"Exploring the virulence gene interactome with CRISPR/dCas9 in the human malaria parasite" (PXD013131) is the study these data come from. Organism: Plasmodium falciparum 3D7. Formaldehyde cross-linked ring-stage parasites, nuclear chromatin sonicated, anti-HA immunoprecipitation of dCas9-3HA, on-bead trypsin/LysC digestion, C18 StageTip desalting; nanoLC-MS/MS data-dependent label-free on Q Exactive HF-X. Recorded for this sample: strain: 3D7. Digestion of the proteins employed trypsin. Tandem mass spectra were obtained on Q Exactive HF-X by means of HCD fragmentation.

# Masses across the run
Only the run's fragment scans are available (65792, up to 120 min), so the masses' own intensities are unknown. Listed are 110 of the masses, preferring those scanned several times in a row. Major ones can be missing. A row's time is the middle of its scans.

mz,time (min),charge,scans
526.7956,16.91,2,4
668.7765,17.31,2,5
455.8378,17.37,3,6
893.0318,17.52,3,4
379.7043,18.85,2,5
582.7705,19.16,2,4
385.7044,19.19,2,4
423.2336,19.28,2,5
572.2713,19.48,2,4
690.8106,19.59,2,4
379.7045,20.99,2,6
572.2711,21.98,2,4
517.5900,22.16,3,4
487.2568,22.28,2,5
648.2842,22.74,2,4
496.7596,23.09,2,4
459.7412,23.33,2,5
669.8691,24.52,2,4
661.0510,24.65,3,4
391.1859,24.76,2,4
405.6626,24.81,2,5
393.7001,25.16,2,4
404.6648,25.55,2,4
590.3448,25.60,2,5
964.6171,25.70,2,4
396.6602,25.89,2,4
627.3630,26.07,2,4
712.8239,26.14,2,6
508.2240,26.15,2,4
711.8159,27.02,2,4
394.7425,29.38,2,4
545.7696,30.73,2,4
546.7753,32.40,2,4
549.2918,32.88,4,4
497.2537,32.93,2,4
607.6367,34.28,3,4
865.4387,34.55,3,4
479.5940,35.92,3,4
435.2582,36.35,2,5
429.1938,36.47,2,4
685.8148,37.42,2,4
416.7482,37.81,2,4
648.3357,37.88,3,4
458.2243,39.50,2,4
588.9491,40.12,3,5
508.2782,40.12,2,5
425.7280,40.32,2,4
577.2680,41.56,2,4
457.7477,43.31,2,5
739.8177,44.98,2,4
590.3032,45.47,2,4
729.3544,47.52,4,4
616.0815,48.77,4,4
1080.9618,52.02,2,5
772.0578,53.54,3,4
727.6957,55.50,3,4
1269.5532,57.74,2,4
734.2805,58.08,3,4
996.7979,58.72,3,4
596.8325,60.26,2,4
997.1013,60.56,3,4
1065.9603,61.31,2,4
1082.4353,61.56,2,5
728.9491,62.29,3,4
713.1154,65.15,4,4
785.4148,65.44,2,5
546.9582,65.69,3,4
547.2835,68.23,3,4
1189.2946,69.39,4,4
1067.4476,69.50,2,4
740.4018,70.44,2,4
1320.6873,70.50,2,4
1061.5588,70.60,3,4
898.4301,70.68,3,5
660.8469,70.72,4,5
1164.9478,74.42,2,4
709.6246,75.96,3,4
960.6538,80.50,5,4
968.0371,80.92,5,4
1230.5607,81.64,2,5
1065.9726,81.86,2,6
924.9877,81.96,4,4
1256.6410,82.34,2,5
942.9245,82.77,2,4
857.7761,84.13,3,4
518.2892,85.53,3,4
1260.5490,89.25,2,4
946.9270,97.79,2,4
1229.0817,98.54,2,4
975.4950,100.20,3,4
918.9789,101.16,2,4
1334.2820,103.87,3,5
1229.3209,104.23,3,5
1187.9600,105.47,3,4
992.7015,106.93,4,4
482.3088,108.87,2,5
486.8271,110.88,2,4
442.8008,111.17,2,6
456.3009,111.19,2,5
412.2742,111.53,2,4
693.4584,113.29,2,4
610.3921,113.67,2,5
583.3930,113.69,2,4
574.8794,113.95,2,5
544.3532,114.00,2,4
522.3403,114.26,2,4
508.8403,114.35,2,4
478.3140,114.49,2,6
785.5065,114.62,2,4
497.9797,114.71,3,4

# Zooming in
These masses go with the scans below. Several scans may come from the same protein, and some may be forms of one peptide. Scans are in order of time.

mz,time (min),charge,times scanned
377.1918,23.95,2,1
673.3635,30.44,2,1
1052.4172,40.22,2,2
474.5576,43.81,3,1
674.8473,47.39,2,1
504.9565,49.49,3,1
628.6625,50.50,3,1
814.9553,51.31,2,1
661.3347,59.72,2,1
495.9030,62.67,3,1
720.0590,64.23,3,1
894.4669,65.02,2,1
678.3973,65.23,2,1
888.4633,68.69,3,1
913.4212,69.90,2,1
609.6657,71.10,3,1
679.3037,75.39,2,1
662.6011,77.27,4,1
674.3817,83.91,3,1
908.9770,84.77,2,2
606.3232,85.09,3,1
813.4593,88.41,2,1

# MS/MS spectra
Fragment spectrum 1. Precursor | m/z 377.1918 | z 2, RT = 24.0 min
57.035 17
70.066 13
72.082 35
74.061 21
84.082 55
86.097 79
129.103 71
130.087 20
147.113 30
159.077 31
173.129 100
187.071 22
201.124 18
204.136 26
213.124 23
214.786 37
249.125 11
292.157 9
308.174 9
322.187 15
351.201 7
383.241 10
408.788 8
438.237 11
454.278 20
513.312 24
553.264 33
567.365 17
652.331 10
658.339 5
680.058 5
Matched peaks: 72.082: imm. V | 74.061: a1 | 84.082: imm. K-NH3 | 129.103: y1-H2O | 130.087: y1-NH3 | 147.113: y1 | 173.129: a2 | 201.124: b2 | 204.136: y2 | 351.201: y3 | 438.237: y4 | 553.264: y5 | 652.331: y6
Top candidate: TVDSFGK
Reliability: secure, 99%
Could also be: nothing close

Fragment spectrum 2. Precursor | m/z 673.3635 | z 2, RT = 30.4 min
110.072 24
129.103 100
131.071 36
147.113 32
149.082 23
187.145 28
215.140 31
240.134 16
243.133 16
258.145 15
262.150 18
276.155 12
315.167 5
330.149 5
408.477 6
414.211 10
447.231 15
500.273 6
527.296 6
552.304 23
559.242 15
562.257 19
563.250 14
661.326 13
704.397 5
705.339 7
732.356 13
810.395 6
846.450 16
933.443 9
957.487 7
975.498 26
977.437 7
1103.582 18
Matched peaks: 129.103: y1-H2O | 147.113: y1 | 215.140: a2 | 243.133: b2 | 258.145: y2-H2O | 276.155: y2 | 500.273: b4 | 552.304: y9++ | 846.450: y7 | 957.487: b8 | 975.498: y8 | 1103.582: y9
Top candidate: LEKETNELLEK
Reliability: secure, 99%
Could also be: nothing close

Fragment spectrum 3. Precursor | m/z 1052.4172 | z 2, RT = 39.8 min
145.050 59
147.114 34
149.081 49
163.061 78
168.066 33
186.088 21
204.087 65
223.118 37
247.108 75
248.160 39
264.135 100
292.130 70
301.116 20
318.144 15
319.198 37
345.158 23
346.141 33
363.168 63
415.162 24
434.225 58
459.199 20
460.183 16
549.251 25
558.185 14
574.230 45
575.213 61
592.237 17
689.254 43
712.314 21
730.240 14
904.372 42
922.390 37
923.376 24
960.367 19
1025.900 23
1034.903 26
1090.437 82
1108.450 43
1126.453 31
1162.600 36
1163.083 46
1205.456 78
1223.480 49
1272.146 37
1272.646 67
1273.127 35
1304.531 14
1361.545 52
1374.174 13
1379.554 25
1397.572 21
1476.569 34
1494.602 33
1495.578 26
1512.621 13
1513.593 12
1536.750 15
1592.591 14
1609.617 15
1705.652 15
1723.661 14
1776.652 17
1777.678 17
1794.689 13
Matched peaks: nothing assigned
Top candidate: no reliable match

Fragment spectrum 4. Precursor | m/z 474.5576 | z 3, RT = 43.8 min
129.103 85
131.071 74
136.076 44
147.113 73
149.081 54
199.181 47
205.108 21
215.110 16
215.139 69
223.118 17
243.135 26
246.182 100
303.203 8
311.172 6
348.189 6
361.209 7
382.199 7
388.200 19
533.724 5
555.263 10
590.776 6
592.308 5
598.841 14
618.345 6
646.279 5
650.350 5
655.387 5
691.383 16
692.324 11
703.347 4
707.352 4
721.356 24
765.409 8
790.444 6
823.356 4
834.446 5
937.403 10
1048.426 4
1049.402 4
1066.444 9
Matched peaks: 129.103: y1-H2O | 136.076: imm. Y | 147.113: y1 | 215.139: a2 | 243.135: b2 | 533.724: y8++ | 555.263: y4 | 646.279: y10-NH3++ | 692.324: y5 | 823.356: y6 | 937.403: y7 | 1048.426: y8-H2O | 1049.402: y8-NH3 | 1066.444: y8
Top candidate: IEIENMHMNYK
Reliability: secure, 99%
Could also be: nothing close

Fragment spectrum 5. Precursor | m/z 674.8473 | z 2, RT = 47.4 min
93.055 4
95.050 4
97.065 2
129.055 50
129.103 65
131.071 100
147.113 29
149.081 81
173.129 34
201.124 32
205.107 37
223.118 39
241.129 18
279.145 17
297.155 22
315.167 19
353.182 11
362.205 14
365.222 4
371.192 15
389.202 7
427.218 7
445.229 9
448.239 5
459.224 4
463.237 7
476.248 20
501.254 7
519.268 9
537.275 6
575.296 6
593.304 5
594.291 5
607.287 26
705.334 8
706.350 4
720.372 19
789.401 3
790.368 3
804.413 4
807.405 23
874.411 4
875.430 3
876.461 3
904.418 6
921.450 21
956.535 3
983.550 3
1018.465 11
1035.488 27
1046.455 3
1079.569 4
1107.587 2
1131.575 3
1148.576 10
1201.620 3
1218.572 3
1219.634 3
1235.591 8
Matched peaks: 129.103: y1-H2O | 147.113: y1 | 173.129: a2 | 201.124: b2 | 297.155: internal SLN-H2O | 315.167: internal SLN | 362.205: y3 | 459.224: y4-NH3 | 476.248: y4 | 607.287: y5 | 720.372: y6 | 789.401: y7-H2O | 807.405: y7 | 904.418: y8-NH3 | 921.450: y8 | 1018.465: y9-NH3 | 1035.488: y9 | 1148.576: y10 | 1218.572: y11-NH3
Top candidate: LSLNNSLMNSQK
Reliability: secure, 99%
Could also be: nothing close

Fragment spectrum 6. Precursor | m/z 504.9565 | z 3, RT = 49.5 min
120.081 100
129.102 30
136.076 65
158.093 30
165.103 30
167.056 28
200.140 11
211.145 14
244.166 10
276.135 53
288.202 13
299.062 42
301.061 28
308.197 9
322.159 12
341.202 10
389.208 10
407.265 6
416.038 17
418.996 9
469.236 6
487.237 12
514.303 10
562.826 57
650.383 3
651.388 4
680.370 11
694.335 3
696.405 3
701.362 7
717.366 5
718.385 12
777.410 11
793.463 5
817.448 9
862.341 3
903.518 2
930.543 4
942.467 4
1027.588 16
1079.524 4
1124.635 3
Matched peaks: 120.081: imm. F | 129.102: y1-H2O | 276.135: b2 | 308.197: internal IPP | 407.265: internal PPLV | 469.236: b4-NH3 | 514.303: y9++ | 562.826: y10++ | 696.405: b6 | 701.362: y6-NH3 | 718.385: y6 | 817.448: y7 | 930.543: y8 | 1027.588: y9 | 1124.635: y10
Top candidate: FQIPPLVQSNNKK
Reliability: secure, 99%
Could also be: nothing close

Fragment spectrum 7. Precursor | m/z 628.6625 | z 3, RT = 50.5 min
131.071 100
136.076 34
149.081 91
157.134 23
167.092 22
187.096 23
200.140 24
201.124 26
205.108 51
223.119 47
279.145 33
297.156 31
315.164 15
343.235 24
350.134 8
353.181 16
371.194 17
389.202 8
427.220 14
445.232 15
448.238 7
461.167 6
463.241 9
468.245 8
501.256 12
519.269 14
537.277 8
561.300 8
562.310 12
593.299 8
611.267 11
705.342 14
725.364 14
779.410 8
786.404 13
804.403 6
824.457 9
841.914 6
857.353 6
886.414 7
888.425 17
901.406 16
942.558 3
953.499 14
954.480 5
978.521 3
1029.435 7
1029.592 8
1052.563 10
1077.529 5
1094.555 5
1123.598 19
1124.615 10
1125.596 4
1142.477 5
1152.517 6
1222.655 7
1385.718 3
Matched peaks: 136.076: imm. Y | 157.134: a2 | 353.181: b4-NH3 | 468.245: y4 | 562.310: y10++ | 786.404: y14++ | 824.457: y7 | 841.914: y15-NH3++ | 953.499: y8 | 1052.563: y9 | 1123.598: y10 | 1222.655: y11 | 1385.718: y12
Top candidate: LAQGEYVAVEKVEASYK
Reliability: secure, 99%
Could also be: nothing close

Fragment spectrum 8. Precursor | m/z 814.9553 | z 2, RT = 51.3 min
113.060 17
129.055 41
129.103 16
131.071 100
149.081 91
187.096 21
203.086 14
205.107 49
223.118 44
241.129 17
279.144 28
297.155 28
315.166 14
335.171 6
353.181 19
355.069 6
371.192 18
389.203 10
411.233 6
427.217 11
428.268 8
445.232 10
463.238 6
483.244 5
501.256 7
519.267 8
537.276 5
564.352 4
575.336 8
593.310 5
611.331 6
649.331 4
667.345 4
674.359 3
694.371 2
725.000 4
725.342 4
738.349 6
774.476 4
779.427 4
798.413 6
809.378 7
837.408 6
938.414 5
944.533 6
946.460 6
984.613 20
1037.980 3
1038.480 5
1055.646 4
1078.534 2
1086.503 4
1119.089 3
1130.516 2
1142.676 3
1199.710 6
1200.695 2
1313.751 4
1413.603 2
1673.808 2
Matched peaks: 129.103: y1-H2O | 203.086: b2 | 725.342: b8-NH3 | 774.476: y7 | 779.427: y15++ | 984.613: y9 | 1055.646: y10 | 1142.676: y11 | 1199.710: y12 | 1313.751: y13
Top candidate: AMLNGSAPISVDVVKK
Reliability: probable, 90%
Could also be: nothing close

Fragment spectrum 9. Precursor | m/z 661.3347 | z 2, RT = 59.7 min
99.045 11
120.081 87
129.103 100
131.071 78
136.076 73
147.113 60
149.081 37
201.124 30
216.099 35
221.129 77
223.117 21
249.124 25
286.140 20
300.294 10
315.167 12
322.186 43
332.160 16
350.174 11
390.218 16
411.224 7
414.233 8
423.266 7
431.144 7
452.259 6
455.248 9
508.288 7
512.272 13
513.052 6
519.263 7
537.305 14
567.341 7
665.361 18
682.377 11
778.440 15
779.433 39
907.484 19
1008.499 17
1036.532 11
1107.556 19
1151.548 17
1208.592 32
Matched peaks: 129.103: y1-H2O | 136.076: imm. Y | 147.113: y1 | 286.140: b3 | 423.266: y3 | 431.144: internal GDEE | 537.305: y4 | 665.361: y5 | 778.440: y6 | 907.484: y7 | 1036.532: y8 | 1151.548: y9 | 1208.592: y10
Top candidate: IGDEEIQNYLK
Reliability: secure, 99%
Could also be: nothing close
Likely co-fragmented peptide: TFTVTEKPEVIDASELTPAVTTYK (4+), giving 249.124: b2 | 350.174: b3 | 411.224: y3 | 512.272: y4 | 682.377: y6 | 779.433: y7

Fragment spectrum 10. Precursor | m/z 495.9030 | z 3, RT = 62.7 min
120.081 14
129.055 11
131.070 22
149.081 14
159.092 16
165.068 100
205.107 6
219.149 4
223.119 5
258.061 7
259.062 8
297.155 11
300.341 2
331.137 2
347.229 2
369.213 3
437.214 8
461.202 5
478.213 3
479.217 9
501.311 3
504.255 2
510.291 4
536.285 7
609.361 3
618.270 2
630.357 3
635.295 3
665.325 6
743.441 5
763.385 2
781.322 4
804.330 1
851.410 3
Matched peaks: 120.081: imm. F | 159.092: imm. W | 437.214: y3 | 504.255: b4 | 536.285: y4 | 618.270: b5-NH3 | 635.295: b5 | 665.325: y5 | 851.410: y6
Top candidate: KFNNMWEVFDR
Reliability: secure, 99%
Could also be: nothing close

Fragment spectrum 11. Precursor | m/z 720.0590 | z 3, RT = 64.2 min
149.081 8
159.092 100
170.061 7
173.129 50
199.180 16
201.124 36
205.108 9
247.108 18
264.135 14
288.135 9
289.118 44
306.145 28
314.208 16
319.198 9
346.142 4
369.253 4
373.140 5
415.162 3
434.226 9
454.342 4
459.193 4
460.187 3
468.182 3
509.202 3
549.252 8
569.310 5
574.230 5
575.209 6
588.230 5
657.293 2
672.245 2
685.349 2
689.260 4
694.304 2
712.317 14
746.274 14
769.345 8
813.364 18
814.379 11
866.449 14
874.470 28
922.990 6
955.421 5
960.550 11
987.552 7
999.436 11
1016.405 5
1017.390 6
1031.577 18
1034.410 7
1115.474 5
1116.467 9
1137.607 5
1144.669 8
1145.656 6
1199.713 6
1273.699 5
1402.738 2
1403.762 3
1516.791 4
Matched peaks: 173.129: a2 | 201.124: b2 | 314.208: b3 | 866.449: y15++ | 922.990: y16++ | 960.550: y8 | 1031.577: y9 | 1144.669: y10 | 1273.699: y11 | 1402.738: y12 | 1516.791: y13
Top candidate: SILISQNEEIASLNEELKK
Reliability: secure, 99%
Could also be: nothing close

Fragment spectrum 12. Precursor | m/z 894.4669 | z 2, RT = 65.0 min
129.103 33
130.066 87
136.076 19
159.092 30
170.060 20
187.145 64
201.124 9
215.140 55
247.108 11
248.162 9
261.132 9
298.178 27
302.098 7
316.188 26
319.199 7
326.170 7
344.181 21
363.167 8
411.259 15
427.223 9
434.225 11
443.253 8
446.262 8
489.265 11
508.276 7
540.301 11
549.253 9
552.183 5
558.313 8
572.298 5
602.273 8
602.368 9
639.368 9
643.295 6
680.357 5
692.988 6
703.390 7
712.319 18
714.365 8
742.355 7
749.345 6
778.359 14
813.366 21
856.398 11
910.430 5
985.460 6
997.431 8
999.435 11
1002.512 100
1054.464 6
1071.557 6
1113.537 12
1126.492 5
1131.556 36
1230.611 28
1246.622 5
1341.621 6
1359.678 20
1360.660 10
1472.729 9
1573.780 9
Matched peaks: nothing assigned
Top candidate: no confident match

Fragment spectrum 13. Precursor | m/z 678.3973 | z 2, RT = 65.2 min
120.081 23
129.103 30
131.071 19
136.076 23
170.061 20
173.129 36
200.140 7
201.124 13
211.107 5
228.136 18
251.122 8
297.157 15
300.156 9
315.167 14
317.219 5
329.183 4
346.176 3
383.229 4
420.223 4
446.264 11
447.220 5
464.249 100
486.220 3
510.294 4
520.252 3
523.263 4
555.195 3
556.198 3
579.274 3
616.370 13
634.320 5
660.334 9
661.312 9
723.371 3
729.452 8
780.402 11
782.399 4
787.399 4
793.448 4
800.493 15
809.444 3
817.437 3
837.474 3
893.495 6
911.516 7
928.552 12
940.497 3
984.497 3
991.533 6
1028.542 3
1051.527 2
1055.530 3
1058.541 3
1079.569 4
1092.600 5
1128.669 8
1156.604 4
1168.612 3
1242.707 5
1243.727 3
Matched peaks: 129.103: y1-H2O | 200.140: a2 | 211.107: b2-NH3 | 228.136: b2 | 297.157: b3-H2O | 300.156: internal GIE | 315.167: b3 | 317.219: y3 | 329.183: internal SLQ | 446.264: y4 | 616.370: y6 | 729.452: y7 | 800.493: y8 | 911.516: y9-NH3 | 928.552: y9 | 1092.600: b11-H2O | 1128.669: y11 | 1242.707: y12
Top candidate: INSLQALGIEAVK
Reliability: secure, 99%
Could also be: nothing close

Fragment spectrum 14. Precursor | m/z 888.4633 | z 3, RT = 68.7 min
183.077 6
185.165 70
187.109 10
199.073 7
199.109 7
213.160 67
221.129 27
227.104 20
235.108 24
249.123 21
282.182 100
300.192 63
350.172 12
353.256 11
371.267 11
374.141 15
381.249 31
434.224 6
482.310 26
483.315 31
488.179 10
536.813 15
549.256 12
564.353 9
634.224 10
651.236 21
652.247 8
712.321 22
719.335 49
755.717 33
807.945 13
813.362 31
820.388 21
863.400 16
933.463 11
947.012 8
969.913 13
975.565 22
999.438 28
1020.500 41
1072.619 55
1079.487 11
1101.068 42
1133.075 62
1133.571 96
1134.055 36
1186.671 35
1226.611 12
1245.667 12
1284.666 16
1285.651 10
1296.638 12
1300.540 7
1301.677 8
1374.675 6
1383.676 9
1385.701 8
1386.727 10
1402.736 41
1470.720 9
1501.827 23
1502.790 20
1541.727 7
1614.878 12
Matched peaks: 185.165: a2 | 187.109: internal VS | 199.109: internal PE-CO | 213.160: b2 | 227.104: internal PE | 282.182: b3-H2O | 300.192: b3 | 374.141: internal PEM(ox) | 381.249: b4-H2O | 488.179: internal PEM(ox)N | 536.813: y9++ | 564.353: y4 | 807.945: y14++ | 975.565: y8 | 1072.619: y9 | 1101.068: y19-CH4SO++ | 1133.075: y19++ | 1133.571: y19++ iso1 | 1186.671: y10 | 1284.666: y11-NH3 | 1301.677: y11 | 1385.701: y12-NH3 | 1402.736: y12 | 1614.878: y14
Top candidate: LVSVPEM(ox)NYLVTDNPPKGELYLR
Reliability: secure, 99%
Could also be: nothing close

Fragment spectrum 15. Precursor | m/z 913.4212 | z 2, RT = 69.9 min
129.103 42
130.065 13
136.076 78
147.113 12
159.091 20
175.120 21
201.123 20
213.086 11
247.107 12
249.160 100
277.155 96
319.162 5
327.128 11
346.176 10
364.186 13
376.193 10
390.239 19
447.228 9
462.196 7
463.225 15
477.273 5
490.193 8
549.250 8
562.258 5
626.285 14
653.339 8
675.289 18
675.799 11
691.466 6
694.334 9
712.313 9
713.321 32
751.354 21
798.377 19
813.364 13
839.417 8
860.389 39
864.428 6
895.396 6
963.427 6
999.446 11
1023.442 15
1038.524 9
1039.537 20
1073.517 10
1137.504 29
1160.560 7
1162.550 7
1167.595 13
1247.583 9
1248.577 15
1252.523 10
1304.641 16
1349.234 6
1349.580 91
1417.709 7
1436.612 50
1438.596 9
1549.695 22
Matched peaks: 136.076: imm. Y | 175.120: y1 | 201.123: internal LS | 213.086: internal PD | 249.160: a2 | 277.155: b2 | 327.128: internal PDN | 346.176: internal YLS-H2O | 364.186: internal YLS | 376.193: y3 | 390.239: b3 | 463.225: y4 | 477.273: b4 | 490.193: internal PDNY | 626.285: y5 | 675.289: y11++ | 713.321: y6 | 860.389: y7 | 1023.442: y8 | 1137.504: y9 | 1252.523: y10 | 1349.580: y11 | 1436.612: y12 | 1549.695: y13
Top candidate: IYLSPDNYFSYSSNR
Reliability: secure, 99%
Could also be: nothing close

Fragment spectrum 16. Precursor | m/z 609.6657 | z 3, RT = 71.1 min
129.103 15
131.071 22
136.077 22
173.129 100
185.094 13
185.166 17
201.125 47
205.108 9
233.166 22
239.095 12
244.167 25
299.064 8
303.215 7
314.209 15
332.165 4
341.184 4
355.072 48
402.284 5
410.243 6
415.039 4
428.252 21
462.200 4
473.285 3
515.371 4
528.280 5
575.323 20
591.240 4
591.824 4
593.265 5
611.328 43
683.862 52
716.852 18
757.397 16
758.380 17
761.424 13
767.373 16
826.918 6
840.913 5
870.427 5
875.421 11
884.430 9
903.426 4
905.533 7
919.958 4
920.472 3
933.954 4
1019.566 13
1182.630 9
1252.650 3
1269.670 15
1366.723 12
Matched peaks: 129.103: y1-H2O | 136.077: imm. Y | 173.129: a2 | 185.094: internal PS | 201.125: b2 | 303.215: y2 | 314.209: b3 | 332.165: internal FPS | 402.284: y3 | 462.200: internal PSYN | 515.371: y4 | 591.240: internal PSYNE | 591.824: y9++ | 683.862: y11++ | 757.397: y12++ | 905.533: y7 | 1019.566: y8 | 1182.630: y9 | 1252.650: y10-NH3 | 1269.670: y10 | 1366.723: y11
Top candidate: SIIFPSYNEFNLVRK
Reliability: secure, 99%
Could also be: nothing close

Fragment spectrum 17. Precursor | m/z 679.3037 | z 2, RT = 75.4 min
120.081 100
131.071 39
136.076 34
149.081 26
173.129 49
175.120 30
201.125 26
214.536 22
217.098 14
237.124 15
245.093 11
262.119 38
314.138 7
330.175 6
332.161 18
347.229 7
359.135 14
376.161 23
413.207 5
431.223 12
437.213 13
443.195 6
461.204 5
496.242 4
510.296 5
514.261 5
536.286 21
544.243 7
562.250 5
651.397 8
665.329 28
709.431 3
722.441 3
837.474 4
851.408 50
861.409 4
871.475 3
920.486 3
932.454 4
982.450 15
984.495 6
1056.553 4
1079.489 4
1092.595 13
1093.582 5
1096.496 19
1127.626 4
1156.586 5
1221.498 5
Compared with scan 10, this peptide measures about 128.09 Da lighter. The peaks in common include that scan's y3, y4, y5 and y6. Shifted by that mass: scan 10's b4 to 376.161 (b3 here).
Matched peaks: 120.081: imm. F | 175.120: y1 | 245.093: b2-NH3 | 262.119: b2 | 359.135: b3-NH3 | 376.161: b3 | 437.213: y3 | 536.286: y4 | 665.329: y5 | 851.408: y6 | 982.450: y7 | 1096.496: y8
Top candidate: FNNMWEVFDR
Reliability: secure, 99%
Could also be: nothing close

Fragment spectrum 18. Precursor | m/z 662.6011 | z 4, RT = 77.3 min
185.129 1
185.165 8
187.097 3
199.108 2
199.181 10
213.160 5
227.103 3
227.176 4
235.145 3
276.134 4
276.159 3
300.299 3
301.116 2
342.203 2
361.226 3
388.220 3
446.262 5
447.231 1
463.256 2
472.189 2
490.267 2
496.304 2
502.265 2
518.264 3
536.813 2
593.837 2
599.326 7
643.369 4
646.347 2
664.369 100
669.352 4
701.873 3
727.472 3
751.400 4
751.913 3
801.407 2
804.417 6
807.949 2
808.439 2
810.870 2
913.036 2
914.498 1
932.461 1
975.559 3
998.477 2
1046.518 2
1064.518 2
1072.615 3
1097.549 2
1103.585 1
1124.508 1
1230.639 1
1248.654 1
Against scan 14, this peptide measures about 15.99 Da lighter. Recurring here: that scan's b2, y8, y9, y9++ and y14++.
Matched peaks: 185.165: a2 | 213.160: b2 | 536.813: y9++ | 593.837: y10++ | 701.873: y12++ | 751.400: y13++ | 807.949: y14++ | 975.559: y8 | 1072.615: y9
Top candidate: LVSVPEMNYLVTDNPPKGELYLR
Reliability: probable, 90%
Could also be: nothing close

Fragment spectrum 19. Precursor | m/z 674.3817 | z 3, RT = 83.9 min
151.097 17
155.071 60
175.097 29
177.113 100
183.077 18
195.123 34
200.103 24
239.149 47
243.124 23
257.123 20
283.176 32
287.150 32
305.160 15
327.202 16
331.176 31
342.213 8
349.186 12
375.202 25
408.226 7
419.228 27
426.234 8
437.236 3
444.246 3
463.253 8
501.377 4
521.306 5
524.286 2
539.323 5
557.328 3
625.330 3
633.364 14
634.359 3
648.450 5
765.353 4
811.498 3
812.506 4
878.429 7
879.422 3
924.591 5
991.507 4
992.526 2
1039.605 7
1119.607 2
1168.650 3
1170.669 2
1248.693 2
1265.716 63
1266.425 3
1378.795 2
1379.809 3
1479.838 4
Matched peaks: 183.077: b2-NH3 | 200.103: b2 | 257.123: b3 | 501.377: y4 | 524.286: b6-H2O | 625.330: b7-H2O | 633.364: y10++ | 648.450: y5 | 811.498: y6 | 924.591: y7 | 1039.605: y8 | 1168.650: y9 | 1248.693: y10-NH3 | 1265.716: y10 | 1378.795: y11 | 1379.809: y11 iso1 | 1479.838: y12
Top candidate: AQGIATTIPEDLYFLIKK
Reliability: secure, 99%
Could also be: nothing close

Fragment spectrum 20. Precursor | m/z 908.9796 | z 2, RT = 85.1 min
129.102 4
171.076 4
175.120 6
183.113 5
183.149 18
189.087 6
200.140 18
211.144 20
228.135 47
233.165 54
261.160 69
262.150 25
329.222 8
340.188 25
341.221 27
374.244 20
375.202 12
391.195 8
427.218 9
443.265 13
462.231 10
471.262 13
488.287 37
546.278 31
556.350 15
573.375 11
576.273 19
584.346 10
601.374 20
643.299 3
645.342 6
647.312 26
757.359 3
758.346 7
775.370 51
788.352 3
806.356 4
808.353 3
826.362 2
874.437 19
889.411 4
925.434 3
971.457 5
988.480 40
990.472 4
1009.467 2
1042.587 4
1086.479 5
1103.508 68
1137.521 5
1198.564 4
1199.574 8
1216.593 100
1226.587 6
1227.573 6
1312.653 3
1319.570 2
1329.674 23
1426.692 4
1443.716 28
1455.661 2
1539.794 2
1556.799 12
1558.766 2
Matched peaks: 175.120: y1 | 200.140: internal LN-CO | 228.135: internal LN | 233.165: a2 | 261.160: b2 | 262.150: y2 | 341.221: internal LLN | 374.244: b3 | 391.195: y3 | 462.231: y4 | 471.262: b4-NH3 | 488.287: b4 | 573.375: a5 | 576.273: y5 | 584.346: b5-NH3 | 601.374: b5 | 647.312: y6 | 757.359: y7-H2O | 758.346: y7-NH3 | 775.370: y7 | 874.437: y8 | 971.457: y9-NH3 | 988.480: y9 | 1042.587: b9 | 1086.479: y10-NH3 | 1103.508: y10 | 1199.574: y11-NH3 | 1216.593: y11 | 1312.653: y12-NH3 | 1329.674: y12 | 1426.692: y13-NH3 | 1443.716: y13 | 1556.799: y14
Top candidate: FLLNILDNVQANAESR
Reliability: secure, 99%
Could also be: nothing close

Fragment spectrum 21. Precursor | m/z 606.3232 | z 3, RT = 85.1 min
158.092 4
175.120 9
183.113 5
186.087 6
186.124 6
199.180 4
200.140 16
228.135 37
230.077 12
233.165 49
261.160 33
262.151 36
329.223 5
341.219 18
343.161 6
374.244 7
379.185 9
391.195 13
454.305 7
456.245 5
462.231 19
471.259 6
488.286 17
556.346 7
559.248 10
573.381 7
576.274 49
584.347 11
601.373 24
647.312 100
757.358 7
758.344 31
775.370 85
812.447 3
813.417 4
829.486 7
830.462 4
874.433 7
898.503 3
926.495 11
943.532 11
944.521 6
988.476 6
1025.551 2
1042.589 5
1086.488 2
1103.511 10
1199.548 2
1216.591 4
Same neutral mass as scan 20, in a different charge state and at about the same time. Recurring here: scan 20's y4, y5, y6, y7, y8, y9, y10 and y11.
Matched peaks: 158.092: y1-NH3 | 175.120: y1 | 186.087: internal AN | 200.140: internal LN-CO | 228.135: internal LN | 230.077: internal DN | 233.165: a2 | 261.160: b2 | 262.151: y2 | 341.219: internal LLN | 343.161: internal LDN | 374.244: b3 | 379.185: y7-H2O++ | 391.195: y3 | 454.305: internal LLNI | 456.245: internal NILD | 462.231: y4 | 471.259: b4-NH3 | 488.286: b4 | 559.248: y5-NH3 | 573.381: a5 | 576.274: y5 | 584.347: b5-NH3 | 601.373: b5 | 647.312: y6 | 757.358: y7-H2O | 758.344: y7-NH3 | 775.370: y7 | 812.447: b7-NH3 | 829.486: b7 | 874.433: y8 | 926.495: b8-NH3 | 943.532: b8 | 988.476: y9 | 1042.589: b9 | 1086.488: y10-NH3 | 1103.511: y10 | 1216.591: y11
Top candidate: FLLNILDNVQANAESR
Reliability: secure, 99%
Could also be: nothing close

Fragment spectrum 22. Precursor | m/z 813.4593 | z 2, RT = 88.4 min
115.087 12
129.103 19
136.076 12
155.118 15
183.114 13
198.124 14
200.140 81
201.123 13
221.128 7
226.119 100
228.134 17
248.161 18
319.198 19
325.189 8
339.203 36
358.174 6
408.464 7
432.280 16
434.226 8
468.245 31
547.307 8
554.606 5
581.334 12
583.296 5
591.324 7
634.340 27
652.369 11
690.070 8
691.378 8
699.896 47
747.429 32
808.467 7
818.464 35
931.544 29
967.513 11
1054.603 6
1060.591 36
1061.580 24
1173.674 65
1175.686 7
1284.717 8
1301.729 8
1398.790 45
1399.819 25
Matched peaks: 129.103: y1-H2O | 183.114: internal LS-H2O | 198.124: internal PQ-CO | 200.140: a2 | 201.123: internal LS | 226.119: internal PQ | 228.134: b2 | 248.161: y2 | 319.198: y3 | 325.189: b3 | 339.203: internal LPQ | 432.280: y4 | 468.245: internal PQLE | 547.307: y5 | 581.334: internal PQLEL | 634.340: y6 | 652.369: internal PQLELA | 691.378: y13-NH3++ | 699.896: y13++ | 747.429: y7 | 808.467: b7 | 818.464: y8 | 931.544: y9 | 1060.591: y10 | 1173.674: y11 | 1284.717: y12-NH3 | 1301.729: y12 | 1398.790: y13
Top candidate: NLPQLELALSDLATK
Reliability: secure, 99%
Could also be: nothing close

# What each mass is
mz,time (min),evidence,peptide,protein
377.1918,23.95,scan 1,TVDSFGK,"SAP domain-containing protein, putative (C0H535)"
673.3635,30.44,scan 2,LEKETNELLEK,Long-chain-fatty-acid--CoA ligase (Q8I3L4)
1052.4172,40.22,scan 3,not assigned,-
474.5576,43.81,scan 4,IEIENMHMNYK,Uncharacterized protein (Q8I5E1)
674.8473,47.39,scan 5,LSLNNSLMNSQK,Uncharacterized protein (Q8I5E1)
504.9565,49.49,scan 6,FQIPPLVQSNNKK,Eukaryotic translation initiation factor 3 subunit D (Q8IJW4)
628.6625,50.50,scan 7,LAQGEYVAVEKVEASYK,Long-chain-fatty-acid--CoA ligase (Q8I3L4)
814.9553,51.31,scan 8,AMLNGSAPISVDVVKK,Long-chain-fatty-acid--CoA ligase (Q8I3L4)
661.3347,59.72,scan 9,IGDEEIQNYLK,Protein GCN20 (Q8IIE9)
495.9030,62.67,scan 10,KFNNMWEVFDR,Long-chain-fatty-acid--CoA ligase (Q8I3L4)
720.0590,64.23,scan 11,SILISQNEEIASLNEELKK,Uncharacterized protein (Q8I5E1)
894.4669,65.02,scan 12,not assigned,-
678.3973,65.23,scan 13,INSLQALGIEAVK,Eukaryotic translation initiation factor 3 subunit D (Q8IJW4)
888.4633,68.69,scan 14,LVSVPEM(ox)NYLVTDNPPKGELYLR,Long-chain-fatty-acid--CoA ligase (Q8I3L4)
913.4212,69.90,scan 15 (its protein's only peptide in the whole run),IYLSPDNYFSYSSNR,"E3 ubiquitin-protein ligase, putative (Q8IJZ4) (rests on one peptide)"
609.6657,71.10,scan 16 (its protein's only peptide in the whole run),SIIFPSYNEFNLVRK,tyrosine--tRNA ligase (Q8IAR7) (rests on one peptide)
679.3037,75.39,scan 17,FNNMWEVFDR,Long-chain-fatty-acid--CoA ligase (Q8I3L4)
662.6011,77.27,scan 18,LVSVPEMNYLVTDNPPKGELYLR,Long-chain-fatty-acid--CoA ligase (Q8I3L4)
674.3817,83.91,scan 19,AQGIATTIPEDLYFLIKK,40S ribosomal protein S15 (Q8IDB0)
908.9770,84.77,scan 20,FLLNILDNVQANAESR,Large ribosomal subunit protein uL22 (Q8IDI5)
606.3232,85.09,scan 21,FLLNILDNVQANAESR,Large ribosomal subunit protein uL22 (Q8IDI5)
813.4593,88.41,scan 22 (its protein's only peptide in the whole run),NLPQLELALSDLATK,dihydrolipoyllysine-residue succinyltransferase (Q8IEA6) (rests on one peptide)

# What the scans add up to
- Scans 2, 7, 8, 10, 14, 17 and 18: 6 peptides of Long-chain-fatty-acid--CoA ligase (PF3D7_0525100, Q8I3L4). These scans cover residues 43-53, 402-417, 463-485, 497-507 and 537-553 of its 673 residues.
- Scans 4, 5 and 11: 3 peptides of Uncharacterized protein (PF3D7_1227700, Q8I5E1). These scans cover residues 227-245 and 377-399 of its 771 residues.
- Scans 6 and 13: 2 peptides of Eukaryotic translation initiation factor 3 subunit D (PF3D7_1007900, Q8IJW4). These scans cover residues 322-334 and 375-387 of its 543 residues.